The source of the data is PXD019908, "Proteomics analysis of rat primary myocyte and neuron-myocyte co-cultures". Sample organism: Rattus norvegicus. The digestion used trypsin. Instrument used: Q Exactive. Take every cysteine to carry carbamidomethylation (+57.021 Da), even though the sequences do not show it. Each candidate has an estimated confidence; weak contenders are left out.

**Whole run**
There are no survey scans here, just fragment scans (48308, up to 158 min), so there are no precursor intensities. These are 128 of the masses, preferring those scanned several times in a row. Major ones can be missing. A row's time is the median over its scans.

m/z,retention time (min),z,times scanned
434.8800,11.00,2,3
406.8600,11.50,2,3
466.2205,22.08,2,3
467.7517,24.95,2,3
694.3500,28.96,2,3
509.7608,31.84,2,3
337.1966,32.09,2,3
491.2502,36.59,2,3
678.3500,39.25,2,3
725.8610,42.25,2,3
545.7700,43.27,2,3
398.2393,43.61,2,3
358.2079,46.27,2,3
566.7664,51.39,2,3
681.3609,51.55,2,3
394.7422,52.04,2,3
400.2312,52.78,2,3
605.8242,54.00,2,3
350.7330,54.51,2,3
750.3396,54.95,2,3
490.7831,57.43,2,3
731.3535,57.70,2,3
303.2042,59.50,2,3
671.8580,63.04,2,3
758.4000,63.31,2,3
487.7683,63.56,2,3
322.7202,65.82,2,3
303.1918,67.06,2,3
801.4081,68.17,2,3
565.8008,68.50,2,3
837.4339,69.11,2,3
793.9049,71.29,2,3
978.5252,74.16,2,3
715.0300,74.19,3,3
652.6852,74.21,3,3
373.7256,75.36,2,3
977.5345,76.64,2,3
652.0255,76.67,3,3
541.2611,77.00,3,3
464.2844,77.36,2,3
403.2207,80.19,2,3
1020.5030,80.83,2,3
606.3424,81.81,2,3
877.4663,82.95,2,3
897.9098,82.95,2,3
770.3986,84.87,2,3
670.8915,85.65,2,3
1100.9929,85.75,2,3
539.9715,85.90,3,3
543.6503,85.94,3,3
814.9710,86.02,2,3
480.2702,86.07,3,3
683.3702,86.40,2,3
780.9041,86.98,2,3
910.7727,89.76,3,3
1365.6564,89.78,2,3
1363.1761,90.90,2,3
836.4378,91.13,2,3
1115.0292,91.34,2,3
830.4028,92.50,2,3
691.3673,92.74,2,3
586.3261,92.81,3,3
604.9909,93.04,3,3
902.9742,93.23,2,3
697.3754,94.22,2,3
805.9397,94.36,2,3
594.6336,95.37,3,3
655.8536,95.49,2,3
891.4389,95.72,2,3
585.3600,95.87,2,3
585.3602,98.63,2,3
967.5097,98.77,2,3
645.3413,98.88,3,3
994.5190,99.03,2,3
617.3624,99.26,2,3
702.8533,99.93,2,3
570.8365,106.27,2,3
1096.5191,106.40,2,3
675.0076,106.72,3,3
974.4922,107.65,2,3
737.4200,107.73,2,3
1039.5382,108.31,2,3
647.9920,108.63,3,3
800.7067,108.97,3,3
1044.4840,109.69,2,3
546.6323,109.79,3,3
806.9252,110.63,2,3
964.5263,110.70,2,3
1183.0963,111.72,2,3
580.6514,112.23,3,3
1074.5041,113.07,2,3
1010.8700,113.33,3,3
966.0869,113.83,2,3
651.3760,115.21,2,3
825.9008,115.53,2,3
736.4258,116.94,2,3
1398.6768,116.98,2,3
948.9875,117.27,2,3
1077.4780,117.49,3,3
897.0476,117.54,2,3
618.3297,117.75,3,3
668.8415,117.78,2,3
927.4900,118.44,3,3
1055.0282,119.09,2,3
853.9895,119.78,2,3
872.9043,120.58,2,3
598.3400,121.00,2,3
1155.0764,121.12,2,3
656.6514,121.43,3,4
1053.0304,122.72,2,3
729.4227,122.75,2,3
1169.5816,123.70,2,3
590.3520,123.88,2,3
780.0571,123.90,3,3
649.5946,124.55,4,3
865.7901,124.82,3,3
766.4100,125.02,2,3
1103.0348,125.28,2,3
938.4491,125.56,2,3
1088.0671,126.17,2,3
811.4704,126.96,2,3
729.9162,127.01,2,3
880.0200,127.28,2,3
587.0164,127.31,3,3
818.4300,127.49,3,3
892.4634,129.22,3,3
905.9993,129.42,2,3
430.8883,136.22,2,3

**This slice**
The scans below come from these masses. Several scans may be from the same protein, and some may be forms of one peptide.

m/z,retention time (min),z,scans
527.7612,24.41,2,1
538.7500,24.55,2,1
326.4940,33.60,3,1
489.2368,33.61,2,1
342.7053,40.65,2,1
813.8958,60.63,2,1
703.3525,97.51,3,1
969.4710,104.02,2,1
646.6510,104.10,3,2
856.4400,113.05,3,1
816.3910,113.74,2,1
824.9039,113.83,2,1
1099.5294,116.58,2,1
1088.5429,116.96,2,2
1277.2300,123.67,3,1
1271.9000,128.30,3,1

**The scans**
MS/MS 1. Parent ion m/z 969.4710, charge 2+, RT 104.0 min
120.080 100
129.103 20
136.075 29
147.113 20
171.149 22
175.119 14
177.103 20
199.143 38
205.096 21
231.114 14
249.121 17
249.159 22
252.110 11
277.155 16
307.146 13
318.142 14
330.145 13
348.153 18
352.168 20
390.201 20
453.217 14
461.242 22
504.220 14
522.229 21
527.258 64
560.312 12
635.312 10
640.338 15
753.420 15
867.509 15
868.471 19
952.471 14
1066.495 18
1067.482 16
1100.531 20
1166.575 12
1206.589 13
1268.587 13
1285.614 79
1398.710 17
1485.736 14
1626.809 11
Hits:
  GFFTSIGQMTDLIHNEK	99%
Protein: Prolyl 4-hydroxylase subunit alpha-1 (P4ha1, P54001)
Ion assignments:
- imm F, 120.080
- y11+, 1285.614
- y4+, 527.258
- b5-H2O+, 522.229
- b2+, 205.096
- y9+, 1100.531
- a2+, 177.103
- y3+, 390.201
- y1-H2O+, 129.103
- b3+, 352.168
- y1+, 147.113
- y12+, 1398.710
- y5+, 640.338
- y6+, 753.420
- y13+, 1485.736
- y8-NH3+, 952.471
- b4+, 453.217
- y11-NH3+, 1268.587
- internal-HN, 252.110
- b6-H2O+, 635.312

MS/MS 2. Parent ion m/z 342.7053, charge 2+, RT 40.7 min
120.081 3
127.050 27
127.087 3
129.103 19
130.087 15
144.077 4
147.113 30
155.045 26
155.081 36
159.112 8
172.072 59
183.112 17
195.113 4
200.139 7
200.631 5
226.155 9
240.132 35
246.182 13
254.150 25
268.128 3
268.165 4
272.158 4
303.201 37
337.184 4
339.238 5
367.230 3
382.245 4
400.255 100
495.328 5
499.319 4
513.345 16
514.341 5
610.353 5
Hits:
  GNLPGVK	95%
Protein: Prolyl 4-hydroxylase subunit alpha-1 (P4ha1, P54001)
Ion assignments:
- y4+, 400.255
- b2+, 172.072
- y3+, 303.201
- internal-PG, 155.081
- y1+, 147.113
- b2-NH3+, 155.045
- internal-PGV, 254.150
- y1-H2O+, 129.103
- y5+, 513.345
- y1-NH3+, 130.087
- y2+, 246.182
- y6-NH3+, 610.353
- y4++, 200.631
- y4-H2O+, 382.245
- internal-LPG, 268.165
- a2+, 144.077
- b3-NH3+, 268.128
- internal-PG-CO, 127.087

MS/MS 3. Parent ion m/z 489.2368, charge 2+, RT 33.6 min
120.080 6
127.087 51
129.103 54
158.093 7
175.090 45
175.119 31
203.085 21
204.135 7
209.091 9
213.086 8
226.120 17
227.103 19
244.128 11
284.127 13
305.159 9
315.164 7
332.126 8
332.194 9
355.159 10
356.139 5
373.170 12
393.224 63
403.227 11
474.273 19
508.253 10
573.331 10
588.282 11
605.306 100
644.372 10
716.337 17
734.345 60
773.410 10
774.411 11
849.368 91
Hits:
  KDEPDAFR	99%
Protein: Prolyl 4-hydroxylase subunit alpha-1 (P4ha1, P54001)
Ion assignments:
- y5+, 605.306
- y7+, 849.368
- y3+, 393.224
- y6+, 734.345
- y1+, 175.119
- b2-NH3+, 227.103
- b2-H2O+, 226.120
- y6-H2O+, 716.337
- b5-H2O++, 284.127
- b3+, 373.170
- b2+, 244.128
- y5-NH3+, 588.282
- y4+, 508.253
- b3-H2O+, 355.159
- y2-NH3+, 305.159
- internal-PD, 213.086
- y1-NH3+, 158.093
- imm F, 120.080

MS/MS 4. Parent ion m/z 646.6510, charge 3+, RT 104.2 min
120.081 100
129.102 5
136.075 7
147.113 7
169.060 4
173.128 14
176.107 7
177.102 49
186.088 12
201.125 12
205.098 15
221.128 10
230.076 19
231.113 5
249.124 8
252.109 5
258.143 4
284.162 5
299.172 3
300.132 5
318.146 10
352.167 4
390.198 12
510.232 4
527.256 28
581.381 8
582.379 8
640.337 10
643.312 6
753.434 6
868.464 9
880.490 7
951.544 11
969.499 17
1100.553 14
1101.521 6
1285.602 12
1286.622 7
Same neutral mass as scan 1, in a different charge state and at about the same time. Recurring here: scan 1's b3+, y1+, y3+, y4+, y5+, y6+, y9+ and y11+.
Hits:
  GFFTSIGQMTDLIHNEK	99%
Protein: Prolyl 4-hydroxylase subunit alpha-1 (P4ha1, P54001)
Ion assignments:
- imm F, 120.081
- a2+, 177.102
- y4+, 527.256
- y8+, 969.499
- b2+, 205.098
- y9+, 1100.553
- internal-SI-CO, 173.128
- internal-GQ, 186.088
- y11+, 1285.602
- y3+, 390.198
- internal-SI, 201.125
- y5+, 640.337
- internal-FT-CO, 221.128
- y7+, 868.464
- internal-FT, 249.124
- y1+, 147.113
- y6+, 753.434
- y11++, 643.312
- internal-FT-H2O, 231.113
- y1-H2O+, 129.102
- internal-HN, 252.109
- y2-H2O+, 258.143
- b3+, 352.167
- y4-NH3+, 510.232
- internal-IGQ, 299.172

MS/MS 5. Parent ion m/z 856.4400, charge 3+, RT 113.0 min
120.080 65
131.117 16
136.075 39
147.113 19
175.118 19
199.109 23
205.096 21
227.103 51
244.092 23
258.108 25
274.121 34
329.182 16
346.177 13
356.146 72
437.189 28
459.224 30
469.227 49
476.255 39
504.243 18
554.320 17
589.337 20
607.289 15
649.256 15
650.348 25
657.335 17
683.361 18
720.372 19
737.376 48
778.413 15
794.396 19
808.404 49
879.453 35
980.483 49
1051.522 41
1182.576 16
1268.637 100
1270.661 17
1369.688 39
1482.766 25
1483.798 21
Hits:
  FGEGLLPEEILTPTLYHGYYVR	90%
Protein: Heat shock protein beta-2 (Hspb2, O35878)
Ion assignments:
- y10+, 1268.637
- internal-PEE, 356.146
- imm F, 120.080
- internal-LPEE, 469.227
- imm Y, 136.075
- y11+, 1369.688
- y12+, 1482.766
- internal-GEG, 244.092
- b2+, 205.096
- y1+, 175.118
- y6+, 794.396
- internal-PEEILT, 683.361
- b5+, 504.243
- y5+, 657.335

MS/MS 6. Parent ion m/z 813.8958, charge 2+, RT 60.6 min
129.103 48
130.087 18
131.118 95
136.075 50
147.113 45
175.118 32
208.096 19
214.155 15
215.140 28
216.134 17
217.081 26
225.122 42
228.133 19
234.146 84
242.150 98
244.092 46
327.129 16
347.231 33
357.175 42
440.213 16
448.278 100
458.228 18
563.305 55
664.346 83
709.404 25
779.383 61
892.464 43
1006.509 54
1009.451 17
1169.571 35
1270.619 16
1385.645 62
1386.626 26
Hits:
  LQDTYNLDTN[Deamidated]TISK	99%
Protein: Prolyl 4-hydroxylase subunit alpha-1 (P4ha1, P54001)
Ion assignments:
- y4+, 448.278
- b2+, 242.150
- y2+, 234.146
- y6+, 664.346
- y12+, 1385.645
- y7+, 779.383
- y5+, 563.305
- y9+, 1006.509
- imm Y, 136.075
- y1-H2O+, 129.103
- internal-QD, 244.092
- y1+, 147.113
- y8+, 892.464
- b3+, 357.175
- b2-NH3+, 225.122
- y10+, 1169.571
- y3+, 347.231
- internal-TI, 215.140
- internal-DT, 217.081
- internal-NL, 228.133
- b4+, 458.228
- y1-NH3+, 130.087
- y2-H2O+, 216.134
- y11+, 1270.619
- b4-H2O+, 440.213
- a2+, 214.155

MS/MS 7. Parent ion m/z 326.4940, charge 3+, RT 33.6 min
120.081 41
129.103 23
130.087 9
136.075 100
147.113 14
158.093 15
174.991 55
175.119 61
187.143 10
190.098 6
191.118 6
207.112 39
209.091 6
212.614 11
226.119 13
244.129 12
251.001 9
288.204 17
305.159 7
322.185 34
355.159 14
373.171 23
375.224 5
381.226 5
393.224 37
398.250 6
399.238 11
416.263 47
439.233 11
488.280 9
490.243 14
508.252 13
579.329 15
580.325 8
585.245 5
The same neutral mass as scan 3, at another charge and at about the same time. Recurring here: scan 3's b2+, b3+, y1+, y3+ and y4+.
Hits:
  KDEPDAFR	99%
Protein: Prolyl 4-hydroxylase subunit alpha-1 (P4ha1, P54001)
Ion assignments:
- y1+, 175.119
- imm F, 120.081
- y3+, 393.224
- y2+, 322.185
- b3+, 373.171
- y1-NH3+, 158.093
- b3-H2O+, 355.159
- y4-H2O+, 490.243
- y4+, 508.252
- b2-H2O+, 226.119
- b2+, 244.129
- y2-NH3+, 305.159
- b5+, 585.245

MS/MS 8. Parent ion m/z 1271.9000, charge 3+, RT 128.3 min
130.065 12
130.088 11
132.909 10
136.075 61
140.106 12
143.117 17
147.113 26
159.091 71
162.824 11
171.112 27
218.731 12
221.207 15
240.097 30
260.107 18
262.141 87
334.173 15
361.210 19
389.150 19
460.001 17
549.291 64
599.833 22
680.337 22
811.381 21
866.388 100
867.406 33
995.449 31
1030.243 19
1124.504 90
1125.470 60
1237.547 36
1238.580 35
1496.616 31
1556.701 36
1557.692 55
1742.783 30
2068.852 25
Hits:
  VAYTEADYYHTELWMEQALMQLEEGEMSTVDK isolated at M+3	80%
  something else	20%
Protein: Prolyl 4-hydroxylase subunit alpha-1 (P4ha1, P54001), if the peptide is right
Ion assignments:
- y8+, 866.388
- y2+, 262.141
- imm W, 159.091
- y5+, 549.291
- imm Y, 136.075
- b26-NH3++, 1557.692
- y11+, 1237.547
- b13+, 1556.701
- y9+, 995.449
- b14+, 1742.783
- b2+, 171.112
- y1+, 147.113
- y6+, 680.337
- internal-MEQ, 389.150
- y3+, 361.210
- internal-MQ, 260.107
- a2+, 143.117
- b3+, 334.173
- y1-NH3+, 130.088

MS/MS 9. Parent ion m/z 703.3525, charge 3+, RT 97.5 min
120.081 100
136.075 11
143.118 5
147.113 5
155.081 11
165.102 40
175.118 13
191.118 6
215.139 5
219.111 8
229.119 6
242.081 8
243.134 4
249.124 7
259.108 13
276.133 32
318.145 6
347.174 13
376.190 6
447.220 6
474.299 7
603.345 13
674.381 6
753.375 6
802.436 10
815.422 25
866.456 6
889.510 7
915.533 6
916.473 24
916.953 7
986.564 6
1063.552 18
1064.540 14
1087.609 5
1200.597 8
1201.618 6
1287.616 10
Hits:
  FQAFLDVSHFTPDEVTVR	99%
Protein: Heat shock protein beta-2 (Hspb2, O35878)
Ion assignments:
- imm F, 120.081
- b2+, 276.133
- y7+, 815.422
- y8+, 916.473
- y9+, 1063.552
- b3+, 347.174
- y5+, 603.345
- b2-NH3+, 259.108
- y1+, 175.118
- y11+, 1287.616
- y10+, 1200.597
- internal-AF, 219.111
- internal-FT, 249.124
- y16++, 916.953
- y4+, 474.299
- internal-AF-CO, 191.118
- internal-AFLD, 447.220
- internal-LD, 229.119

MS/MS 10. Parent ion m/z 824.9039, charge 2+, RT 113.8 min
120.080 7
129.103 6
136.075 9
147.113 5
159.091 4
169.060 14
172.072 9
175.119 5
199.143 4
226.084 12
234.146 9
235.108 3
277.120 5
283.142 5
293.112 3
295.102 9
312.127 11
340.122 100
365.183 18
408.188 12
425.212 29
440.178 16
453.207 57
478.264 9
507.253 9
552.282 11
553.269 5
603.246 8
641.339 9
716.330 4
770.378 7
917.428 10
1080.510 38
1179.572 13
Hits:
  ANGNLVYFEYIMSK	99%
Protein: Prolyl 4-hydroxylase subunit alpha-1 (P4ha1, P54001)
Ion assignments:
- b4-NH3+, 340.122
- b5-NH3+, 453.207
- y8+, 1080.510
- y3+, 365.183
- b2-NH3+, 169.060
- y9+, 1179.572
- b3-NH3+, 226.084
- b6-NH3+, 552.282
- y7+, 917.428
- internal-NG, 172.072
- y5+, 641.339
- y2+, 234.146
- imm Y, 136.075
- y4+, 478.264
- internal-YFEY, 603.246
- y6+, 770.378
- imm F, 120.080
- y1-H2O+, 129.103
- internal-FEYI, 553.269
- internal-FE, 277.120
- y1+, 147.113
- internal-EY, 293.112

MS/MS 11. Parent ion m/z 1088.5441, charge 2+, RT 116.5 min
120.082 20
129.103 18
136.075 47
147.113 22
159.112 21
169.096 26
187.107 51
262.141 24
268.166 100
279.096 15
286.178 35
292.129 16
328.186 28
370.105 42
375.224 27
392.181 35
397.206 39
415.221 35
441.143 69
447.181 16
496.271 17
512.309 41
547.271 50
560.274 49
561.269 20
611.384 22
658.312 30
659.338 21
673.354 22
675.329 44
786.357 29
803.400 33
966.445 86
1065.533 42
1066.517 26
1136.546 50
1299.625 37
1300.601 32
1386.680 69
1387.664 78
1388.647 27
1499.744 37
Hits:
  VSVLDYLSYAVYQQGDLDK	99%
Protein: Prolyl 4-hydroxylase subunit alpha-1 (P4ha1, P54001)
Ion assignments:
- b3-H2O+, 268.166
- y8+, 966.445
- y12+, 1386.680
- b2+, 187.107
- y5+, 547.271
- y10+, 1136.546
- y10-NH3++, 560.274
- imm Y, 136.075
- y6+, 675.329
- y9+, 1065.533
- y13+, 1499.744
- y11+, 1299.625
- internal-SVLD, 415.221
- b3+, 286.178
- internal-LDY, 392.181
- y7+, 803.400
- y6-NH3+, 658.312
- y7-NH3+, 786.357
- internal-VLD, 328.186
- y3+, 375.224
- b2-H2O+, 169.096
- y2+, 262.141
- y1+, 147.113
- a2+, 159.112
- b6-H2O+, 659.338
- y1-H2O+, 129.103
- b5-H2O+, 496.271
- internal-YQ, 292.129
- internal-DY, 279.096

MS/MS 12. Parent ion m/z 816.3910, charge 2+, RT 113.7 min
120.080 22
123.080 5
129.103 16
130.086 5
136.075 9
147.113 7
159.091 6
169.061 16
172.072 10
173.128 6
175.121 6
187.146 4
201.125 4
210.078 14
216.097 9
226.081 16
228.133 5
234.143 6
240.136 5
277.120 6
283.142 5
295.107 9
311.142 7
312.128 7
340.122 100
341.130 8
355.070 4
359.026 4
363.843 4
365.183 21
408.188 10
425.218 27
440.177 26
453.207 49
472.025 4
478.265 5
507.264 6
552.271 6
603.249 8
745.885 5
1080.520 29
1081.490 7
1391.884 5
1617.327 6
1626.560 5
Relative to scan 10, this peptide measures about 17.03 Da lighter. Shared peaks include scan 10's y1+, y2+, y3+ and y4+.
Hits:
  AN[Ammonia-loss]GNLVYFEYIMSK	70%
  something else	30%
Protein: Prolyl 4-hydroxylase subunit alpha-1 (P4ha1, P54001), if the peptide is right
Ion assignments:
- b4+, 340.122
- b5+, 453.207
- internal-YFE, 440.177
- imm F, 120.080
- y3+, 365.183
- b3+, 226.081
- y1-H2O+, 129.103
- b2+, 169.061
- internal-GN, 172.072
- imm Y, 136.075
- y1+, 147.113
- a4+, 312.128
- y2+, 234.143
- b6+, 552.271
- y4+, 478.265
- internal-NL, 228.133
- y1-NH3+, 130.086

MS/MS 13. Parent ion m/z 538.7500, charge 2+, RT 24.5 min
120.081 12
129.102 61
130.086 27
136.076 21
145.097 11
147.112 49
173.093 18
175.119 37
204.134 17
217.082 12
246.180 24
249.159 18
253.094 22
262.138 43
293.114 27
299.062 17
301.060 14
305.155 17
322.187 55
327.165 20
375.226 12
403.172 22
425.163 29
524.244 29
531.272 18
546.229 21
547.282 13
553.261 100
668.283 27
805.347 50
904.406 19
Hits:
  ATVHDPETGK and a sodium ion in place of a proton (+21.982 Da), position not fixed by the fragments	90%
Protein: Prolyl 4-hydroxylase subunit alpha-1 (P4ha1, P54001)
Ion assignments:
- y5+, 553.261
- y1-H2O+, 129.102
- y7+, 805.347
- y1+, 147.112
- b5+, 524.244
- y6+, 668.283
- y1-NH3+, 130.086
- y7++, 403.172
- internal-HD, 253.094
- y8+, 904.406
- b2+, 173.093
- y2+, 204.134
- a2+, 145.097

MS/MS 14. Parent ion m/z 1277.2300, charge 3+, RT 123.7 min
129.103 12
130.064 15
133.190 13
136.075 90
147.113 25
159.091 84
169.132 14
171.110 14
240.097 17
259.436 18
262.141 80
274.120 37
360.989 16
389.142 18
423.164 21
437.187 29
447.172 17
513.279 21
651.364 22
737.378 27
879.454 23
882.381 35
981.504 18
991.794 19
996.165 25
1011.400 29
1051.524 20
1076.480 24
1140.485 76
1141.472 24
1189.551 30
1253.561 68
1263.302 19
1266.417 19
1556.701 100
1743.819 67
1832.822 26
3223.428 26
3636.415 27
Hits:
  VAYTEADYYHTELWMEQALMQLEEGEM[Oxidation]STVDK isolated at M+3	50%
  VAYTEADYYHTELWMEQ[Deamidated]ALMQLEEGEM[Oxidation]STVDK isolated at M+2	5%
  something else	45%
Protein: Prolyl 4-hydroxylase subunit alpha-1 (P4ha1, P54001), if the peptide is right
Ion assignments for the leading candidate:
- b13+, 1556.701
- imm Y, 136.075
- imm W, 159.091
- y2+, 262.141
- y10+, 1140.485
- y11+, 1253.561
- y8+, 882.381
- y1+, 147.113
- y10-CH4SO+, 1076.480
- internal-WME, 447.172
- b2+, 171.110
- y1-H2O+, 129.103

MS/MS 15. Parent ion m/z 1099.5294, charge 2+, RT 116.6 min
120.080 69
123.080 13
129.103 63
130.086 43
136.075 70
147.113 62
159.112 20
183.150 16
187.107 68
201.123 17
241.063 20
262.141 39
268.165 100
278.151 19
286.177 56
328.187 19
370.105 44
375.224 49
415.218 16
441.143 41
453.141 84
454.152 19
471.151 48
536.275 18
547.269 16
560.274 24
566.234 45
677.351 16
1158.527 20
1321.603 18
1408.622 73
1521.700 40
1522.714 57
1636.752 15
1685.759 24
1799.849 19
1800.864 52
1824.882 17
Compared with scan 11, the neutral mass is about 21.97 Da heavier. The peaks in common include scan 11's b2+, b3+, y1+, y2+ and y3+. Moved by the same mass: that scan's y10+ to 1158.527, y11+ to 1321.603, y12+ to 1408.622, y13+ to 1521.700.
Hits:
  VSVLDYLSYAVYQQGDLDK, carrying a sodium ion in place of a proton (+21.982 Da) at an undetermined site	90%
Protein: Prolyl 4-hydroxylase subunit alpha-1 (P4ha1, P54001)
Ion assignments:
- b3-H2O+, 268.165
- y12+, 1408.622
- imm Y, 136.075
- b2+, 187.107
- y1-H2O+, 129.103
- y1+, 147.113
- y13+ iso1, 1522.714
- b3+, 286.177
- y3+, 375.224
- y1-NH3+, 130.086
- y13+, 1521.700
- y2+, 262.141
- y10+, 1158.527
- a2+, 159.112
- internal-VLD, 328.187
- y11+, 1321.603
- internal-LS, 201.123
- internal-SVLD, 415.218
- b6+, 677.351

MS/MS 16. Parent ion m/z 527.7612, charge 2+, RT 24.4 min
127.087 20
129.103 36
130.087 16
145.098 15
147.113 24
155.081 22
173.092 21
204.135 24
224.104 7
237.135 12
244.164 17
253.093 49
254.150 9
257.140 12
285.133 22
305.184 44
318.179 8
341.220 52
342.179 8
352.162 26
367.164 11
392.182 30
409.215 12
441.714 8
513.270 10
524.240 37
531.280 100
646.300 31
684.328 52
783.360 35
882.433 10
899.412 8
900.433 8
Against scan 13, this peptide measures about 21.98 Da lighter. Recurring here: that scan's b2+, b5+, y1+ and y2+. Shifted by that mass, divided by the ion's charge: that scan's y5+ to 531.280, y6+ to 646.300, y7+ to 783.360, y7++ to 392.182, y8+ to 882.433.
Hits:
  ATVHDPETGK	99%
Protein: Prolyl 4-hydroxylase subunit alpha-1 (P4ha1, P54001)
Ion assignments:
- y5+, 531.280
- internal-HD, 253.093
- y3+, 305.184
- b5+, 524.240
- y1-H2O+, 129.103
- y7+, 783.360
- y6+, 646.300
- y7++, 392.182
- internal-VHD, 352.162
- y1+, 147.113
- y2+, 204.135
- b2-H2O+, 155.081
- b2+, 173.092
- a3+, 244.164
- y1-NH3+, 130.087
- a2+, 145.098
- internal-VH, 237.135
- y5-H2O++, 257.140
- b4+, 409.215
- y5-H2O+, 513.270
- y8+, 882.433
- b3-H2O+, 254.150
- y8++, 441.714

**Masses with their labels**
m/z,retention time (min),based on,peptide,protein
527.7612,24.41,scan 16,ATVHDPETGK,P4ha1
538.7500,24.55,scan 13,ATVHDPETGK with a sodium ion in place of a proton (+21.982 Da) (unlocalised),P4ha1
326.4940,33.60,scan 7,KDEPDAFR,P4ha1
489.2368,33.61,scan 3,KDEPDAFR,P4ha1
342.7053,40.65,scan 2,GNLPGVK,P4ha1
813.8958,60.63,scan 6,LQDTYNLDTN[Deamidated]TISK,P4ha1
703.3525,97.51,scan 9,FQAFLDVSHFTPDEVTVR,Hspb2
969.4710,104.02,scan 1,GFFTSIGQMTDLIHNEK,P4ha1
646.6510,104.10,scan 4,GFFTSIGQMTDLIHNEK,P4ha1
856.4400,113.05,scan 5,FGEGLLPEEILTPTLYHGYYVR,Hspb2
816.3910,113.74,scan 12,AN[Ammonia-loss]GNLVYFEYIMSK (uncertain),"P4ha1, if the peptide is right"
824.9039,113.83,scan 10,ANGNLVYFEYIMSK,P4ha1
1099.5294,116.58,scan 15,VSVLDYLSYAVYQQGDLDK + a sodium ion in place of a proton (+21.982 Da) (site open),P4ha1
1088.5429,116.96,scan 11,VSVLDYLSYAVYQQGDLDK,P4ha1
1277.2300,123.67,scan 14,VAYTEADYYHTELWMEQALMQLEEGEM[Oxidation]STVDK isolated at M+3 (uncertain),"P4ha1, if the peptide is right"
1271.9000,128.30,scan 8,VAYTEADYYHTELWMEQALMQLEEGEMSTVDK isolated at M+3 (uncertain),"P4ha1, if the peptide is right"

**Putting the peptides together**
- Scans 1, 2, 3, 4, 6, 7, 10, 11, 13, 15 and 16: 7 peptides of Prolyl 4-hydroxylase subunit alpha-1 (P4ha1, P54001). These scans cover residues 20-36, 137-157, 205-223, 241-254, 363-372 and 435-442 of its 534 residues. Scans 8, 12 and 14 may belong here too.
- Scans 5 and 9: 2 peptides of Heat shock protein beta-2 (Hspb2, O35878). These scans cover residues 29-50 and 74-91 of its 182 residues.